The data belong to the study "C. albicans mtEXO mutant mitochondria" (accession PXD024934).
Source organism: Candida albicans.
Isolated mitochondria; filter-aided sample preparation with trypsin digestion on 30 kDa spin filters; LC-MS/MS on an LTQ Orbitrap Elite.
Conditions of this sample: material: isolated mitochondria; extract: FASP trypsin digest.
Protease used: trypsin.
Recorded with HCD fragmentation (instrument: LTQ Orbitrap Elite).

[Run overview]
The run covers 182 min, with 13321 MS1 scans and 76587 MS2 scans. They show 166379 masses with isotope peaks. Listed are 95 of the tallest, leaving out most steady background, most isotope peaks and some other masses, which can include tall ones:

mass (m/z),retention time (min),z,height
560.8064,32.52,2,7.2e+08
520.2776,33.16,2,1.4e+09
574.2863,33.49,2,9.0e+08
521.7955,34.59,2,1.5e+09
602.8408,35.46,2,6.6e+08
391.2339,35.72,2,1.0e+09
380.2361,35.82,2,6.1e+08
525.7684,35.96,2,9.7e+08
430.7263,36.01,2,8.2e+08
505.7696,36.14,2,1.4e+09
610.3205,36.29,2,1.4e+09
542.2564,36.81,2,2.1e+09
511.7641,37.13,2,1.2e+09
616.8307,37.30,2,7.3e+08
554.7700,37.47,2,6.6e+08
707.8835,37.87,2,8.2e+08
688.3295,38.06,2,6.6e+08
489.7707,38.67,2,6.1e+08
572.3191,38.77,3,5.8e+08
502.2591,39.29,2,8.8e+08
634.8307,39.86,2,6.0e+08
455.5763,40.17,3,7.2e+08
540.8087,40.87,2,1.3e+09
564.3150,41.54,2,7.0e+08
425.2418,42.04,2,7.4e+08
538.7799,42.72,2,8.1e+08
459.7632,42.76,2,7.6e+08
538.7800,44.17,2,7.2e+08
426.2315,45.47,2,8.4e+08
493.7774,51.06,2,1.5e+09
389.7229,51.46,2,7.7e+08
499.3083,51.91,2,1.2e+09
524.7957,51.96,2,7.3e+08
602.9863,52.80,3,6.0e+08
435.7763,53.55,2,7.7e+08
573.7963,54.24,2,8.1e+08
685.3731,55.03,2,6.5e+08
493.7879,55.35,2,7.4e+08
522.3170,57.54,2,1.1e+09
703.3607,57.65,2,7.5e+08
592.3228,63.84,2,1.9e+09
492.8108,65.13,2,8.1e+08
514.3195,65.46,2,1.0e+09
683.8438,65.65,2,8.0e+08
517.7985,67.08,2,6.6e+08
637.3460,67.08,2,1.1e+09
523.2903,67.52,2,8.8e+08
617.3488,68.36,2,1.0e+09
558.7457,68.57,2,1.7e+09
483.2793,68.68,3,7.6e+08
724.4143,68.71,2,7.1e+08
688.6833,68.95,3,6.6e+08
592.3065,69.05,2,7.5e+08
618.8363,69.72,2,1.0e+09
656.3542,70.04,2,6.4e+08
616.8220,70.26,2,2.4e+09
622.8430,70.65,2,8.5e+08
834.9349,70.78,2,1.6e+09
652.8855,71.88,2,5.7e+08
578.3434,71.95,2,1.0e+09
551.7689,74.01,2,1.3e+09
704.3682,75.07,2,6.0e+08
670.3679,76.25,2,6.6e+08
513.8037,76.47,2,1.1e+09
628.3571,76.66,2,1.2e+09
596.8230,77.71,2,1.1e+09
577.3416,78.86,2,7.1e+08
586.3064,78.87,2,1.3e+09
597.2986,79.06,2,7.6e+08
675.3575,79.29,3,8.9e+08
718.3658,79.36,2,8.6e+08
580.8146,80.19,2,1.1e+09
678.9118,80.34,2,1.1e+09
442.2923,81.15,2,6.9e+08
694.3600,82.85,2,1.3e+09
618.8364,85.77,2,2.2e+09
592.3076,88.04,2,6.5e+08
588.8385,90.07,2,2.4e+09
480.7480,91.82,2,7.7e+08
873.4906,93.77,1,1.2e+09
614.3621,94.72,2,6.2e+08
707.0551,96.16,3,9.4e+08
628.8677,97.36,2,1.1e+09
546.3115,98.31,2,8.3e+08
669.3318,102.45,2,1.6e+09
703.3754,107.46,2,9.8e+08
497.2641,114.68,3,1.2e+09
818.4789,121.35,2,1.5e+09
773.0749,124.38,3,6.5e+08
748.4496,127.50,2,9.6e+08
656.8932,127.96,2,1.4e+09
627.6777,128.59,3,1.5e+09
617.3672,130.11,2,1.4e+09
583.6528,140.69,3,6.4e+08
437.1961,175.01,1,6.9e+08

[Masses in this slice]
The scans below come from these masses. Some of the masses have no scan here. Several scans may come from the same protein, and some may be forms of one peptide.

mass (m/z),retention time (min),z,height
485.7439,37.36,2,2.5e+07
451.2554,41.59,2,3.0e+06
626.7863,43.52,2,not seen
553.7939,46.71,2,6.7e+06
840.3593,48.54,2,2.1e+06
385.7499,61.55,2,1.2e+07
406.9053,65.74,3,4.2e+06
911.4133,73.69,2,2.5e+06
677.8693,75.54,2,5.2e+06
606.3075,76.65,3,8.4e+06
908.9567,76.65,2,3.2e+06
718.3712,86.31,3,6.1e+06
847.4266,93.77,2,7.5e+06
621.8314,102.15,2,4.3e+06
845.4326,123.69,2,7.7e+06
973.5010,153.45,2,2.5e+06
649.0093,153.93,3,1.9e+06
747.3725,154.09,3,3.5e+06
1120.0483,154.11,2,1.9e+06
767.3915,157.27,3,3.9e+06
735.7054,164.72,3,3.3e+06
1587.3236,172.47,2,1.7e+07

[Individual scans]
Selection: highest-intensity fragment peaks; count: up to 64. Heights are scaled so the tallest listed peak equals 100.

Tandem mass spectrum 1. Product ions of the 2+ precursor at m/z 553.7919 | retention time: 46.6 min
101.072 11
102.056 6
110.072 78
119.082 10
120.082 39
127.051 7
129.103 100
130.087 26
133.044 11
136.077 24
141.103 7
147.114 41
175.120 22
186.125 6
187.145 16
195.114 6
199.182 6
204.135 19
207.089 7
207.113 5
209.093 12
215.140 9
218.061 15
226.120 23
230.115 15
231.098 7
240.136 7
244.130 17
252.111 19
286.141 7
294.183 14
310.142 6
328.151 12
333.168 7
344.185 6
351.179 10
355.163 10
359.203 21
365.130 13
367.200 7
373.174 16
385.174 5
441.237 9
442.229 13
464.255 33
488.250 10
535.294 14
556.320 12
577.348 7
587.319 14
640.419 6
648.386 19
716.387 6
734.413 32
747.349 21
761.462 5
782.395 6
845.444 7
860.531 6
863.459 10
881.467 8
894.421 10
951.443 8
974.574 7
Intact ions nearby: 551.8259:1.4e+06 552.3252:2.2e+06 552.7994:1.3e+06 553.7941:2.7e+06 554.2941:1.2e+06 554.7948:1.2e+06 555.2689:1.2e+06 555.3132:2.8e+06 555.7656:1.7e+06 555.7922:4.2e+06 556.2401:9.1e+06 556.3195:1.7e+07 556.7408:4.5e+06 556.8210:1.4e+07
Peptide: DKEPTEIFK
Assignment confidence: 99%
Fragment matches:
* 102.056 = immonium E
* 120.082 = immonium F
* 129.103 = y1-H2O+
* 130.087 = y1-NH3+
* 147.114 = y1+
* 226.120 = b2-H2O+
* 244.130 = b2+
* 286.141 = b5++
* 294.183 = y2+
* 310.142 = internal EPT-H2O
* 328.151 = internal EPT
* 344.185 = internal TEI
* 355.163 = b3-H2O+
* 373.174 = b3+
* 441.237 = internal PTEI
* 734.413 = y6+
* 845.444 = y7-H2O+
* 863.459 = y7+

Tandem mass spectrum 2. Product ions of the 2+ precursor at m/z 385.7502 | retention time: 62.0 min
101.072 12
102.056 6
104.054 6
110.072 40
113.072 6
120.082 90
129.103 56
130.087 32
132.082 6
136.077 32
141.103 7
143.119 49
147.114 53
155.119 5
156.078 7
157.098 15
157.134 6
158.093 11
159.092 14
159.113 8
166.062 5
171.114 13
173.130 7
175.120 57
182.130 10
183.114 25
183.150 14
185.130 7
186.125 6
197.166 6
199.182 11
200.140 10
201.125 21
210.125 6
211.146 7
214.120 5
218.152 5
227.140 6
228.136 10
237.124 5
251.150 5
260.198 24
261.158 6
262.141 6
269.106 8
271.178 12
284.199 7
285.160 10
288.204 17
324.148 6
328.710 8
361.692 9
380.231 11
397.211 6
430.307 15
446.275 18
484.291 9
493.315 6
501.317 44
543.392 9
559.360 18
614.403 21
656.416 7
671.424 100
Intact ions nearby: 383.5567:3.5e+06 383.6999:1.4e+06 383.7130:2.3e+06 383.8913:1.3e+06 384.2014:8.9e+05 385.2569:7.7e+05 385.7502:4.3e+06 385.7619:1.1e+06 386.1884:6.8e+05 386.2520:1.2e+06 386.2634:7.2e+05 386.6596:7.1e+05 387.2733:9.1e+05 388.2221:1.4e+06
Peptide: VGIRTPK
Assignment confidence: 95%
Fragment matches:
* 129.103 = a2+
* 130.087 = y1-NH3+
* 147.114 = y1+
* 157.098 = b2+
* 227.140 = y2-NH3+
* 484.291 = y4-NH3+
* 501.317 = y4+
* 614.403 = y5+
* 671.424 = y6+

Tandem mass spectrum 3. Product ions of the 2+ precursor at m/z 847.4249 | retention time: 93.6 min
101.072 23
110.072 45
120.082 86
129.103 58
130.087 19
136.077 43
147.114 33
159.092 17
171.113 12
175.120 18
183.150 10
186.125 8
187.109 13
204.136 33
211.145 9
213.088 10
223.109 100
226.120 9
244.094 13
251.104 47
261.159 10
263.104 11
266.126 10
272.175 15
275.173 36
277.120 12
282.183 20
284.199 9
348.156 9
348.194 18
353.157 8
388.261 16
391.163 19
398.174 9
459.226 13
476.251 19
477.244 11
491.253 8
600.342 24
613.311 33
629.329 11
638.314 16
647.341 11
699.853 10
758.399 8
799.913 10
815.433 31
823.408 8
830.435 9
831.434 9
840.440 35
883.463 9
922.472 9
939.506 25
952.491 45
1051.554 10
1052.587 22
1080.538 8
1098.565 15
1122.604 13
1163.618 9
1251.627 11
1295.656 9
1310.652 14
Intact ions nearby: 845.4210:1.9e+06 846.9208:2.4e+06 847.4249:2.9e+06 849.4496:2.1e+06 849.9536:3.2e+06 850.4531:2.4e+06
Peptide: SYFDQLVNLHQSNK via the M+1 peak
Assignment confidence: 99%
Fragment matches:
* 101.072 = immonium Q
* 110.072 = immonium H
* 120.082 = immonium F
* 129.103 = y1-H2O+
* 130.087 = y1-NH3+
* 136.077 = immonium Y
* 147.114 = y1+
* 223.109 = a2+
* 244.094 = internal DQ
* 251.104 = b2+
* 261.159 = y2+
* 263.104 = internal FD
* 266.126 = internal HQ
* 348.194 = y3+
* 353.157 = internal HQS
* 391.163 = internal FDQ
* 398.174 = b3+
* 459.226 = y4-NH3+
* 476.251 = y4+
* 613.311 = y5+
* 823.408 = y7-NH3+
* 840.440 = y7+
* 922.472 = y8-NH3+
* 939.506 = y8+
* 1052.587 = y9+
* 1080.538 = b9+
* 1163.618 = y10-NH3+
* 1295.656 = y11+

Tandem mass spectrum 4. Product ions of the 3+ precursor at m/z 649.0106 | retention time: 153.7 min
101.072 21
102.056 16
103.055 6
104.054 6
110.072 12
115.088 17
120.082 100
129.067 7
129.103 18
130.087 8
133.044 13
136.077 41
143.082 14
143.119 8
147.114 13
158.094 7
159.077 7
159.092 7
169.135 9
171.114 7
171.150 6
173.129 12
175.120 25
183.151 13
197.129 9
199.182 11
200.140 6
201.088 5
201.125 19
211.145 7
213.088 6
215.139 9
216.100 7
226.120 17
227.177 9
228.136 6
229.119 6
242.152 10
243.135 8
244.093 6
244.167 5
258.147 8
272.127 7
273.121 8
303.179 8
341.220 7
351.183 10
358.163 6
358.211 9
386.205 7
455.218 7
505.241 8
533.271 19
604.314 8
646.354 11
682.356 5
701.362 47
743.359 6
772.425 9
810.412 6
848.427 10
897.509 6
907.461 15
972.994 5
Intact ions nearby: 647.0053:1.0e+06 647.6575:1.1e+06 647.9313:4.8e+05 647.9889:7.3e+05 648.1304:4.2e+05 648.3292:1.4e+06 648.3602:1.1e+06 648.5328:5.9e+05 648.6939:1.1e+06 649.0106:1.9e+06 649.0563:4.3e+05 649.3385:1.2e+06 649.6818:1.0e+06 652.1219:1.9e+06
Peptide: ASNILEDLQLFPVTNDR
Assignment confidence: 99%
Fragment matches:
* 101.072 = immonium Q
* 102.056 = immonium E
* 120.082 = immonium F
* 158.094 = y1-NH3+
* 159.077 = b2+
* 175.120 = y1+
* 273.121 = b3+
* 341.220 = internal NIL
* 351.183 = y6++
* 358.163 = internal LED
* 358.211 = a4+
* 386.205 = b4+
* 505.241 = y4+
* 604.314 = y5+
* 701.362 = y6+
* 743.359 = b7+
* 848.427 = y7+

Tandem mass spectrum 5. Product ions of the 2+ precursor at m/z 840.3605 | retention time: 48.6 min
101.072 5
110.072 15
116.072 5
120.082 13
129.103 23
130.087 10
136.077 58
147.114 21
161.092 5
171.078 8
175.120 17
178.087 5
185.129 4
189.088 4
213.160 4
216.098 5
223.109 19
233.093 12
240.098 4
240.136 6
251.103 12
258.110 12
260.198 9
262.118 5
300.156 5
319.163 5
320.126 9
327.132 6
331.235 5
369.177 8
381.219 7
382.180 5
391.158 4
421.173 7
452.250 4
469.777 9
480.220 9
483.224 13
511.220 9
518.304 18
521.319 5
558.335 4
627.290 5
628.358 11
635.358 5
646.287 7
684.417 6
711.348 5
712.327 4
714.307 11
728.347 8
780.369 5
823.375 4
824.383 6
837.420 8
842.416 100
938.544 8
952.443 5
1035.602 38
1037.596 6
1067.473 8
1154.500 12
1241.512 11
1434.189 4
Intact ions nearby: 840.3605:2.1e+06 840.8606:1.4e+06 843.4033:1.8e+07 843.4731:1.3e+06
Peptide: YSSTSSDDSDNNFIK
Assignment confidence: 99%
Fragment matches:
* 120.082 = immonium F
* 129.103 = y1-H2O+
* 130.087 = y1-NH3+
* 136.077 = immonium Y
* 147.114 = y1+
* 223.109 = a2+
* 233.093 = b2-H2O+
* 251.103 = b2+
* 260.198 = y2+
* 320.126 = b3-H2O+
* 421.173 = b4-H2O+
* 521.319 = y4+
* 635.358 = y5+
* 837.420 = y7+
* 952.443 = y8+
* 1067.473 = y9+
* 1154.500 = y10+

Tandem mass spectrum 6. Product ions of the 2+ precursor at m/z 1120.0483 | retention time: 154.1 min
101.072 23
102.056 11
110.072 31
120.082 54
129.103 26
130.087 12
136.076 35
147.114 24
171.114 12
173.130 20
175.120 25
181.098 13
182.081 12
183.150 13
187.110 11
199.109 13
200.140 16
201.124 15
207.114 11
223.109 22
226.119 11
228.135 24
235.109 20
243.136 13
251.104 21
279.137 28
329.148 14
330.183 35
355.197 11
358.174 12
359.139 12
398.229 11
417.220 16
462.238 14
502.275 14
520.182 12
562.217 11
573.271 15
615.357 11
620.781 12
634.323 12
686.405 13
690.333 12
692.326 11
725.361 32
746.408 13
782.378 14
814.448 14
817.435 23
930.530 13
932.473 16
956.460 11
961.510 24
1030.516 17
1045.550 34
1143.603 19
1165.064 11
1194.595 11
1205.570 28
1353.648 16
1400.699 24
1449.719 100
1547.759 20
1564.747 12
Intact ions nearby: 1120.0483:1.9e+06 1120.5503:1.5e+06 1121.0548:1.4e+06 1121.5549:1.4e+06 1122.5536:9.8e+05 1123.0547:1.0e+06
Peptide: SYVDNLFEQLANENDVLQK
Assignment confidence: 90%
Fragment matches:
* 101.072 = immonium Q
* 102.056 = immonium E
* 120.082 = immonium F
* 129.103 = y1-H2O+
* 130.087 = y1-NH3+
* 136.076 = immonium Y
* 147.114 = y1+
* 223.109 = a2+
* 251.104 = b2+
* 329.148 = internal VDN
* 562.217 = b5-NH3+
* 692.326 = b6+
* 1030.516 = y9+
* 1143.603 = y10+
* 1400.699 = y12+
* 1547.759 = y13+

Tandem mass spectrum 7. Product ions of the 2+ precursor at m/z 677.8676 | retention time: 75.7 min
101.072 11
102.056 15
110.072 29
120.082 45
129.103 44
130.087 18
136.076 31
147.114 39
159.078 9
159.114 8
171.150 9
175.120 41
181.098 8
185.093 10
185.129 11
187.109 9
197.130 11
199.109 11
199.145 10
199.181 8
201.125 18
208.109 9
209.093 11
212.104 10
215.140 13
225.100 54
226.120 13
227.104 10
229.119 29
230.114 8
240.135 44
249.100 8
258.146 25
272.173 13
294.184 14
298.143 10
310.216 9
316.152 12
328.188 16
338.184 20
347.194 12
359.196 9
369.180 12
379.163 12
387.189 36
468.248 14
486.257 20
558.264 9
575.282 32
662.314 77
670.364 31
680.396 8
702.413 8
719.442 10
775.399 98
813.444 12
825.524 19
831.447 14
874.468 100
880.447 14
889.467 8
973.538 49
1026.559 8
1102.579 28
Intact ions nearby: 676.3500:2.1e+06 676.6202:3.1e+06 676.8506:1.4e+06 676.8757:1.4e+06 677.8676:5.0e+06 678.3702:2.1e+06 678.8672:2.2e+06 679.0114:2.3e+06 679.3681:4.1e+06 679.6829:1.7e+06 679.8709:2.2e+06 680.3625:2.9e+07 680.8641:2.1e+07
Peptide: QTVASSYLSSAIK
Assignment confidence: 90%
Fragment matches:
* 101.072 = a1+
* 129.103 = y1-H2O+
* 130.087 = y1-NH3+
* 136.076 = immonium Y
* 147.114 = y1+
* 212.104 = b2-H2O+
* 230.114 = b2+
* 1026.559 = y10+

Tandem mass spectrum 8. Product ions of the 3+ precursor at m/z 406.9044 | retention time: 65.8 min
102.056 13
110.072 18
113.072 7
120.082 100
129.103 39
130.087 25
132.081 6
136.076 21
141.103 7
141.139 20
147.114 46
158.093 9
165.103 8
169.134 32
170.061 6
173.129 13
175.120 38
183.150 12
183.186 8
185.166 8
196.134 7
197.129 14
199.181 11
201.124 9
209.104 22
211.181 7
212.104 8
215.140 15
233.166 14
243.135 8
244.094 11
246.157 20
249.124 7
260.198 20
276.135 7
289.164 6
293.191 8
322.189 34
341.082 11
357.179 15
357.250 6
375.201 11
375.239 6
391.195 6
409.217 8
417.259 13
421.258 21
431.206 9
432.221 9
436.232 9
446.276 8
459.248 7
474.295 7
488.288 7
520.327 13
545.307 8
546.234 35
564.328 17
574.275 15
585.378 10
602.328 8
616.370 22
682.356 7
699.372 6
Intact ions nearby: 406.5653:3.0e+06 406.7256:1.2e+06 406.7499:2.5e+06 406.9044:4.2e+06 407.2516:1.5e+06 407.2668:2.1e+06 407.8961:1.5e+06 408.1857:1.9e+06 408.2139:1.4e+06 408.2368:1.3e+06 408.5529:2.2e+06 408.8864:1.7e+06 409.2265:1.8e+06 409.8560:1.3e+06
Peptide: AHLVVPNLEAR
Assignment confidence: 99%
Fragment matches:
* 102.056 = immonium E
* 110.072 = immonium H
* 158.093 = y1-NH3+
* 175.120 = y1+
* 209.104 = b2+
* 246.157 = y2+
* 322.189 = b3+
* 357.179 = internal NLE
* 375.201 = y3+
* 421.258 = b4+
* 488.288 = y4+
* 520.327 = b5+
* 602.328 = y5+
* 682.356 = y6-NH3+

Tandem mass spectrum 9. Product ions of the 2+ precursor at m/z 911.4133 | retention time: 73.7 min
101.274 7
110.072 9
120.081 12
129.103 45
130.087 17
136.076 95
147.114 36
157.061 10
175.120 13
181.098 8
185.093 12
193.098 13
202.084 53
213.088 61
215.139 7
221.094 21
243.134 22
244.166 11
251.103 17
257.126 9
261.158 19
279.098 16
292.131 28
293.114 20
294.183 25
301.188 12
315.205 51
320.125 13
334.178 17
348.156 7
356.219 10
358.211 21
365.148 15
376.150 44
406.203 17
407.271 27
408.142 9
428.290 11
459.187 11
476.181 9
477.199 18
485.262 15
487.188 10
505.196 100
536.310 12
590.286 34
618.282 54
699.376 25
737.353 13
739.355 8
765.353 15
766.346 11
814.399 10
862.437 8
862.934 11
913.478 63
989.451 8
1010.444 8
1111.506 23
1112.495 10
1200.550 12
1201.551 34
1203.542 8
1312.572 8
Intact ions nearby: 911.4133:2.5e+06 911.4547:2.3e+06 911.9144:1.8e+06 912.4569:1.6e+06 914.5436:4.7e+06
Peptide: GYIYDVTSNSNSYGPGK
Assignment confidence: 70%
Fragment matches:
* 129.103 = y1-H2O+
* 130.087 = y1-NH3+
* 136.076 = immonium Y
* 147.114 = y1+
* 193.098 = a2+
* 221.094 = b2+
* 301.188 = y3+
* 334.178 = b3+
* 358.211 = y4+
* 365.148 = internal NSY
* 1111.506 = y11+

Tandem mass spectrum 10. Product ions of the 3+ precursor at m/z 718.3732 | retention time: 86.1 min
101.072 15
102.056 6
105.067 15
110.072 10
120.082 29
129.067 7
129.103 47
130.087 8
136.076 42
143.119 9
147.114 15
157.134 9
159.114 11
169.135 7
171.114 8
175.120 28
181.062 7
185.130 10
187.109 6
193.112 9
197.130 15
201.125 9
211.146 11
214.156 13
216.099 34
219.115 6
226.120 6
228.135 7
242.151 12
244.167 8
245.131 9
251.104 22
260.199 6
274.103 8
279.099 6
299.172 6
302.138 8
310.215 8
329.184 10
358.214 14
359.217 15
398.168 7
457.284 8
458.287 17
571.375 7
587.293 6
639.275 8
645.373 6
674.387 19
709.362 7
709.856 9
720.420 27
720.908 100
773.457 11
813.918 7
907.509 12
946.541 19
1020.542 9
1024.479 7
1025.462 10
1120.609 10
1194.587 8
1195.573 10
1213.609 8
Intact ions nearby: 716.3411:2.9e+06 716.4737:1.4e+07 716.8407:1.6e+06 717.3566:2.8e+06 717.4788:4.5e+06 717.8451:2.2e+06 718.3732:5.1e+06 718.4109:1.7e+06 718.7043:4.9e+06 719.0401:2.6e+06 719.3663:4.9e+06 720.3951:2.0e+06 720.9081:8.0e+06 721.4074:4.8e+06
Peptide: unidentified

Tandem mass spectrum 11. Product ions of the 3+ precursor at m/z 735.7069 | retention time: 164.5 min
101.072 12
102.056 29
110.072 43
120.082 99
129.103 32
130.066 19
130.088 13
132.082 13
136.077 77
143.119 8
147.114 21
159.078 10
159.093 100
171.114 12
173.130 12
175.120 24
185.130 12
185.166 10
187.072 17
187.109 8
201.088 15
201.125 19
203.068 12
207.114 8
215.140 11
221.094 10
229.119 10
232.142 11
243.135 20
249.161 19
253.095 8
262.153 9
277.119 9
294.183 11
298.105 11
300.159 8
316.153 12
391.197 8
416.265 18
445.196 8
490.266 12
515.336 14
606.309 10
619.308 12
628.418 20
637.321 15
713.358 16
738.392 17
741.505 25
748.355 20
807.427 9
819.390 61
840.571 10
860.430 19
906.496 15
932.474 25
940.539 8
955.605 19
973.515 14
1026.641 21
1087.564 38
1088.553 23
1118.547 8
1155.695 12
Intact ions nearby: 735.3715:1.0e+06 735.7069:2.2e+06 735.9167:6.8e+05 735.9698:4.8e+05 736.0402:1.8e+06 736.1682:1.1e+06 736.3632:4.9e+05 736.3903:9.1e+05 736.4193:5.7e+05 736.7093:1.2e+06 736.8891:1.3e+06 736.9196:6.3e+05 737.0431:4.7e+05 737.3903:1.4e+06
Peptide: SLRPSGDFLNWLAEEVESR
Assignment confidence: 99%
Fragment matches:
* 102.056 = immonium E
* 120.082 = immonium F
* 159.093 = immonium W
* 173.130 = a2+
* 175.120 = y1+
* 185.130 = internal LA
* 201.088 = internal AE
* 201.125 = b2+
* 229.119 = internal EV
* 262.153 = y2+
* 316.153 = internal VES
* 391.197 = y3+
* 445.196 = internal EVES
* 490.266 = y4+
* 619.308 = y5+
* 637.321 = b11++
* 713.358 = b7+
* 748.355 = y6+
* 819.390 = y7+
* 860.430 = b8+
* 932.474 = y8+
* 973.515 = b9+
* 1087.564 = b10+
* 1118.547 = y9+

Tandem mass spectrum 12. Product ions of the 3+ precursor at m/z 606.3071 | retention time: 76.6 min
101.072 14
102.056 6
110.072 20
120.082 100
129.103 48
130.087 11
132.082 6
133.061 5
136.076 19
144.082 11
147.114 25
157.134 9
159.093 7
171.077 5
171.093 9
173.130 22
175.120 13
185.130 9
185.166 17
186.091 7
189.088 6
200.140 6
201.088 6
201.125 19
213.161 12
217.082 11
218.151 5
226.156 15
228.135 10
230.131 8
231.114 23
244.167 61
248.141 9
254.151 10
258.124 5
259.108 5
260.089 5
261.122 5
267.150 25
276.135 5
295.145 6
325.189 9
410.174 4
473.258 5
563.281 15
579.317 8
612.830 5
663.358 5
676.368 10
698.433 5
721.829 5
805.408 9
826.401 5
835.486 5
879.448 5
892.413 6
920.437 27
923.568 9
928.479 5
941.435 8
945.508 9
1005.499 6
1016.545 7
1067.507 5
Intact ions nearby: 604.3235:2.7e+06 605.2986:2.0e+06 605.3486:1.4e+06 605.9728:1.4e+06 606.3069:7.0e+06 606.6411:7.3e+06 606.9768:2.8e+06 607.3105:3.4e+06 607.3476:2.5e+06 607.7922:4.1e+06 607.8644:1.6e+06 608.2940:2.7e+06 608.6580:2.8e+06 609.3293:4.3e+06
Peptide: QFTDTGGQFHNLNLPK
Assignment confidence: 90%
Fragment matches:
* 101.072 = a1+
* 110.072 = immonium H
* 120.082 = immonium F
* 129.103 = y1-H2O+
* 130.087 = y1-NH3+
* 147.114 = y1+
* 226.156 = y2-H2O+
* 244.167 = y2+
* 248.141 = a2+
* 258.124 = b2-H2O+
* 259.108 = b2-NH3+
* 276.135 = b2+
* 325.189 = internal NLP
* 612.830 = y11++
* 663.358 = y12++
* 698.433 = y6+
* 721.829 = b13-H2O++
* 835.486 = y7+

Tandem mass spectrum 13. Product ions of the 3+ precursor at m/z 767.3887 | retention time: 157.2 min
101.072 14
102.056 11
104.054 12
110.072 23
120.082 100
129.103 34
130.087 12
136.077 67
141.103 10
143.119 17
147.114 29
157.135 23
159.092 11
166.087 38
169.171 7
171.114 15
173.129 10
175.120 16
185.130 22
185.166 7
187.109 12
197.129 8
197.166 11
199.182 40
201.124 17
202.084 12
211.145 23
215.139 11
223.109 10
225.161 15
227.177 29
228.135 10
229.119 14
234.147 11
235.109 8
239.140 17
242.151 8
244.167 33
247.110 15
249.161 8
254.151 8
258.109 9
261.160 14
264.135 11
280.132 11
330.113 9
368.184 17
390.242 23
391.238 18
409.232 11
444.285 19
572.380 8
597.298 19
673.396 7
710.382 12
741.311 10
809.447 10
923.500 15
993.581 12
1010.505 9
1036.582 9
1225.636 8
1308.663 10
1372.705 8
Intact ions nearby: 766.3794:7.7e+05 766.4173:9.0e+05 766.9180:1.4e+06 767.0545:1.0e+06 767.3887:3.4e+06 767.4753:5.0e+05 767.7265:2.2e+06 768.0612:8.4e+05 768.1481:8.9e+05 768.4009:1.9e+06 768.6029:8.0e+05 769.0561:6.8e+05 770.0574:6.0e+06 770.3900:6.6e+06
Peptide: ALIDTSVEYGVEDVVIGMPHR
Assignment confidence: 80%
Fragment matches:
* 102.056 = immonium E
* 104.054 = immonium M
* 110.072 = immonium H
* 136.077 = immonium Y
* 157.135 = a2+
* 175.120 = y1+
* 185.130 = b2+
* 409.232 = y3+
* 597.298 = y5+
* 710.382 = y6+
* 809.447 = y7+
* 1308.663 = y12+

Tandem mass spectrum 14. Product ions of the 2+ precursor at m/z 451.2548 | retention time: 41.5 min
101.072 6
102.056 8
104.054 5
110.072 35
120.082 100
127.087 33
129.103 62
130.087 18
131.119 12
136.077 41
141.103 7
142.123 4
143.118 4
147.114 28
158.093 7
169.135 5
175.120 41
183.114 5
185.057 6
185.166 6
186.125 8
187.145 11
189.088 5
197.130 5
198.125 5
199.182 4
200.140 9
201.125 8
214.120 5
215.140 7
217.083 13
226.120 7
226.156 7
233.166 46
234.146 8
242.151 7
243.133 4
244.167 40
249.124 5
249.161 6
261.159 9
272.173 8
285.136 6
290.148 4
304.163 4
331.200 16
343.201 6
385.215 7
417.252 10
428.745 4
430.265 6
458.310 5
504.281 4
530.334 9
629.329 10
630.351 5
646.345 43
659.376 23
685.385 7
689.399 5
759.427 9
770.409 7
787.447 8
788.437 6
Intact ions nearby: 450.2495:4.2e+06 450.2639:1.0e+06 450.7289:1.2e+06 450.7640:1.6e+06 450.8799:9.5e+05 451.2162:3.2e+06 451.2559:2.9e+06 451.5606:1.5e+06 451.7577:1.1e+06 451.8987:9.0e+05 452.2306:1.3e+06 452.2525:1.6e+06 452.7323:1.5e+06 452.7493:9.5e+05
Peptide: no confident match

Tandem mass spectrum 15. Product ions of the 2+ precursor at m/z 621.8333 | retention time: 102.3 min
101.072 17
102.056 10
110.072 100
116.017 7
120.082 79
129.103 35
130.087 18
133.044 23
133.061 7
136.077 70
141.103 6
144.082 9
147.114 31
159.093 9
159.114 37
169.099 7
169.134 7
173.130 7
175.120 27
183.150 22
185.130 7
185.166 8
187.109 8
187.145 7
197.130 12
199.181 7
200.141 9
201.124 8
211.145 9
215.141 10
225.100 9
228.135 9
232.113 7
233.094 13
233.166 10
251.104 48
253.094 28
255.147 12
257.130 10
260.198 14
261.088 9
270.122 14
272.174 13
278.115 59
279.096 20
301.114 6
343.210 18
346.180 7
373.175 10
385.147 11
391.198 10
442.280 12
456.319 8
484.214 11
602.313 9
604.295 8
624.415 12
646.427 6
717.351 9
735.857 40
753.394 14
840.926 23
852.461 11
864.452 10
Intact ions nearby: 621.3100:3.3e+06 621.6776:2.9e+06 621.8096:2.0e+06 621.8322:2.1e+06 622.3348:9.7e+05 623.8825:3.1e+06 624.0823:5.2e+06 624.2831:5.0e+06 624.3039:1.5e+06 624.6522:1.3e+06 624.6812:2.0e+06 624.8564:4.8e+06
Peptide: YNIVGVIVDHN
Assignment confidence: 99%
Fragment matches:
* 110.072 = immonium H
* 133.061 = y1+
* 136.077 = immonium Y
* 253.094 = y2-NH3+
* 261.088 = b2-NH3+
* 270.122 = y2+
* 278.115 = b2+
* 385.147 = y3+
* 391.198 = b3+
* 484.214 = y4+
* 753.394 = y7+
* 852.461 = y8+

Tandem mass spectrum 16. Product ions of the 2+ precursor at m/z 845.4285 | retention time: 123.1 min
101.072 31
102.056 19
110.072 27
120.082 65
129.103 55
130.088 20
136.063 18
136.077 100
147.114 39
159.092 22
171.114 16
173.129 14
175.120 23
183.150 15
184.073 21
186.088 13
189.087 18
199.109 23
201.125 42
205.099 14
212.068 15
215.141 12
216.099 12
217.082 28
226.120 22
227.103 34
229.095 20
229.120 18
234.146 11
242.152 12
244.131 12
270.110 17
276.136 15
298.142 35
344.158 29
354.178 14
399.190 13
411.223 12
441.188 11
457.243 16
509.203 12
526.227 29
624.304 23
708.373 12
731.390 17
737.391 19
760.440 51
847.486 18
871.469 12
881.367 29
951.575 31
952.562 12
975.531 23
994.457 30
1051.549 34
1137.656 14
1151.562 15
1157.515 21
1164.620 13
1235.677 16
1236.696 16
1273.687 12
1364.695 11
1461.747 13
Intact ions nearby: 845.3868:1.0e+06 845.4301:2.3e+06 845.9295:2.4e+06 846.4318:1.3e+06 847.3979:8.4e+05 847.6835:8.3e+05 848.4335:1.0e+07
Peptide: NNPEAISNILTNFDK
Assignment confidence: 99%
Fragment matches:
* 102.056 = immonium E
* 120.082 = immonium F
* 129.103 = y1-H2O+
* 130.088 = y1-NH3+
* 147.114 = y1+
* 212.068 = b2-NH3+
* 229.095 = b2+
* 244.131 = y2-H2O+
* 298.142 = internal PEA
* 509.203 = b5-NH3+
* 526.227 = b5+
* 624.304 = y5+
* 731.390 = y13++
* 737.391 = y6+
* 1051.549 = y9+
* 1164.620 = y10+
* 1235.677 = y11+
* 1364.695 = y12+
* 1461.747 = y13+

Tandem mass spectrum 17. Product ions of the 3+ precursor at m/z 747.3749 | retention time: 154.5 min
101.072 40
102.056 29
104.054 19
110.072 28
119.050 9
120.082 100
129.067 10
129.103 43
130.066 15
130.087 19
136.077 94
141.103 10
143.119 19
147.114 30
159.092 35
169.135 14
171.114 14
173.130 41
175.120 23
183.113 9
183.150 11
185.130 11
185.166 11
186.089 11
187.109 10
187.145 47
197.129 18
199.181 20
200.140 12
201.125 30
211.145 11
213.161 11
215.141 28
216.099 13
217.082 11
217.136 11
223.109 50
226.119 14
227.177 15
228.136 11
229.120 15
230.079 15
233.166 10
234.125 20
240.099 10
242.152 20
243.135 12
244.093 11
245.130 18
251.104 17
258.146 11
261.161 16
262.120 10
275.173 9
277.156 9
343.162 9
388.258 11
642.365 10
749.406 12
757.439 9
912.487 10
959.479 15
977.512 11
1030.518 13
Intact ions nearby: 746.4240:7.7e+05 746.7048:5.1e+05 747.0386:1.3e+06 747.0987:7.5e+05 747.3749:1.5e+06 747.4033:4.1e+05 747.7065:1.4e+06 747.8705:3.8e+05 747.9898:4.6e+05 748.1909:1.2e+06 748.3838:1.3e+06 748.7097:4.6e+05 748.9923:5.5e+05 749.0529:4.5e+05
Peptide: SYVDNLFEQLANENDVLQK via the M+1 peak
Assignment confidence: 80%
Fragment matches:
* 101.072 = immonium Q
* 102.056 = immonium E
* 120.082 = immonium F
* 129.103 = y1-H2O+
* 130.087 = y1-NH3+
* 136.077 = immonium Y
* 147.114 = y1+
* 223.109 = a2+
* 251.104 = b2+
* 258.146 = y2-NH3+
* 275.173 = y2+
* 343.162 = internal DNL
* 388.258 = y3+
* 959.479 = y8+
* 1030.518 = y9+

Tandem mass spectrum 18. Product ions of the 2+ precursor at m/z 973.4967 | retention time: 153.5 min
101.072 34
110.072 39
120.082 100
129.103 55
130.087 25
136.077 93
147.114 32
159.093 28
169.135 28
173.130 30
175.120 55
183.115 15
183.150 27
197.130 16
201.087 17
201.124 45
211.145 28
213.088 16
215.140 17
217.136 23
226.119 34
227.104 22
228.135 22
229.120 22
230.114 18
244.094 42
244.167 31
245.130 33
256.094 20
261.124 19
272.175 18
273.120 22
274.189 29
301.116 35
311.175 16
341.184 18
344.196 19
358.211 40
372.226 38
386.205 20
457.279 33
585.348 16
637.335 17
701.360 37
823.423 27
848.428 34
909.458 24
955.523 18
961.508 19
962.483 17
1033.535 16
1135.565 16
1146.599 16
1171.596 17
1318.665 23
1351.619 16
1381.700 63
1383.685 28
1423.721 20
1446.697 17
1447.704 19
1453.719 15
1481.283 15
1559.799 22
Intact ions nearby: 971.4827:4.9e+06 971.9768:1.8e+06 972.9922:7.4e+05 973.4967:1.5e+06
Compared with scan 4, the neutral mass is about 0.97 Da heavier. Shared peaks include scan 4's b3+, b4+, y1+, y6+ and y7+.
Peptide: ASNILEDLQ(deam)LFPVTNDR
Assignment confidence: 95%
Fragment matches:
* 120.082 = immonium F
* 175.120 = y1+
* 256.094 = b3-NH3+
* 273.120 = b3+
* 344.196 = internal FPV
* 358.211 = a4+
* 386.205 = b4+
* 457.279 = internal LFPV
* 701.360 = y6+
* 848.428 = y7+
* 961.508 = y8+
* 1318.665 = y11+
* 1447.704 = y12+

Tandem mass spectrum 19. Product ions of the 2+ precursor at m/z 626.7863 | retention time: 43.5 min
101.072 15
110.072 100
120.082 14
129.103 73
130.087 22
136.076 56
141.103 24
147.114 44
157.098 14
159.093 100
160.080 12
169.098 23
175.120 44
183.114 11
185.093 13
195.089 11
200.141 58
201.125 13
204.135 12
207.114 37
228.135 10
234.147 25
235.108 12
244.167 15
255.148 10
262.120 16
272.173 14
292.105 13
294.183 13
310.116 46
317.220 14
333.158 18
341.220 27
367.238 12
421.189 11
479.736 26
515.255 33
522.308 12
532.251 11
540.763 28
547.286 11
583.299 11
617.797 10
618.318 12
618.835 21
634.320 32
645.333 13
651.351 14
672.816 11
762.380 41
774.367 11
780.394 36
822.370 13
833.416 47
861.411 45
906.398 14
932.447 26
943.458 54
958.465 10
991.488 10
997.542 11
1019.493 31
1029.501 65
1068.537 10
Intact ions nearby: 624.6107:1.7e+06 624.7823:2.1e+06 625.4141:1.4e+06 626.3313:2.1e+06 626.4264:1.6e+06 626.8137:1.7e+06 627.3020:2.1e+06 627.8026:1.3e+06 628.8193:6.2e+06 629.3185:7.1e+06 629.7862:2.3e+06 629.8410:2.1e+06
Peptide: DGHYEEALYR
Assignment confidence: 99%
Fragment matches:
* 110.072 = immonium H
* 136.076 = immonium Y
* 175.120 = y1+
* 292.105 = b3-H2O+
* 310.116 = b3+
* 522.308 = y4+
* 532.251 = y8-NH3++
* 540.763 = y8++
* 634.320 = y5-NH3+
* 651.351 = y5+
* 762.380 = y6-H2O+
* 780.394 = y6+
* 943.458 = y7+
Probably co-isolated: AYWAQSTSSPR, 2+, precursor 627.30. Ions: b2+ 235.108, y2+ 272.173, b3+ 421.189, y5+ 547.286, y8+ 833.416, y9+ 1019.493

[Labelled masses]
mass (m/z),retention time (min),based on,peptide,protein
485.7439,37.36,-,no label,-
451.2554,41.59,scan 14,no label,-
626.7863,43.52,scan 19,DGHYEEALYR,ROT1
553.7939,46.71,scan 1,DKEPTEIFK,ECS2
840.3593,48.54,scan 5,YSSTSSDDSDNNFIK,AMS1
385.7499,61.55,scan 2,VGIRTPK,AMS1
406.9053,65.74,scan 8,AHLVVPNLEAR,AMS1
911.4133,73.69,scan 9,GYIYDVTSNSNSYGPGK (uncertain),"ECS2, if the peptide is right"
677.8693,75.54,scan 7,QTVASSYLSSAIK,AMS1
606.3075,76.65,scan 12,QFTDTGGQFHNLNLPK,AMS1
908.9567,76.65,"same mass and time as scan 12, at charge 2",QFTDTGGQFHNLNLPK,AMS1
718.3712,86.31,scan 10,no label,-
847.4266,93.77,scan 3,SYFDQLVNLHQSNK via the M+1 peak,SIL1
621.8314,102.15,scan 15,YNIVGVIVDHN,ECS2
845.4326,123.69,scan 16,NNPEAISNILTNFDK,SIL1
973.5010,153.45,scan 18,ASNILEDLQ(deam)LFPVTNDR,SIL1
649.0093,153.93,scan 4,ASNILEDLQLFPVTNDR,SIL1
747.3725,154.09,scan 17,SYVDNLFEQLANENDVLQK via the M+1 peak (uncertain),"SIL1, if the peptide is right"
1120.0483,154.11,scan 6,SYVDNLFEQLANENDVLQK,SIL1
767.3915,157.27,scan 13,ALIDTSVEYGVEDVVIGMPHR (uncertain),"KGD1, if the peptide is right"
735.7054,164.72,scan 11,SLRPSGDFLNWLAEEVESR,SIL1
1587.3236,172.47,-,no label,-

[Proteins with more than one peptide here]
- Scans 1 and 15: 2 peptides of Cytochrome b5 heme-binding domain-containing protein (ECS2, A0A1D8PHE5). These scans cover residues 6-14 and 119-129 of its 129 residues. Scan 9 may belong here too.
- Scans 2, 5, 7, 8 and 12: 5 peptides of alpha-mannosidase (AMS1, Q5AF38). These scans cover residues 25-40, 189-199, 692-698, 873-887 and 1029-1041 of its 1155 residues.
- Scans 3, 4, 6, 11, 16 and 18: 5 peptides of Nucleotide exchange factor SIL1 (SIL1, Q5A360). These scans cover residues 213-246, 292-308 and 340-372 of its 414 residues. Scan 17 may belong here too.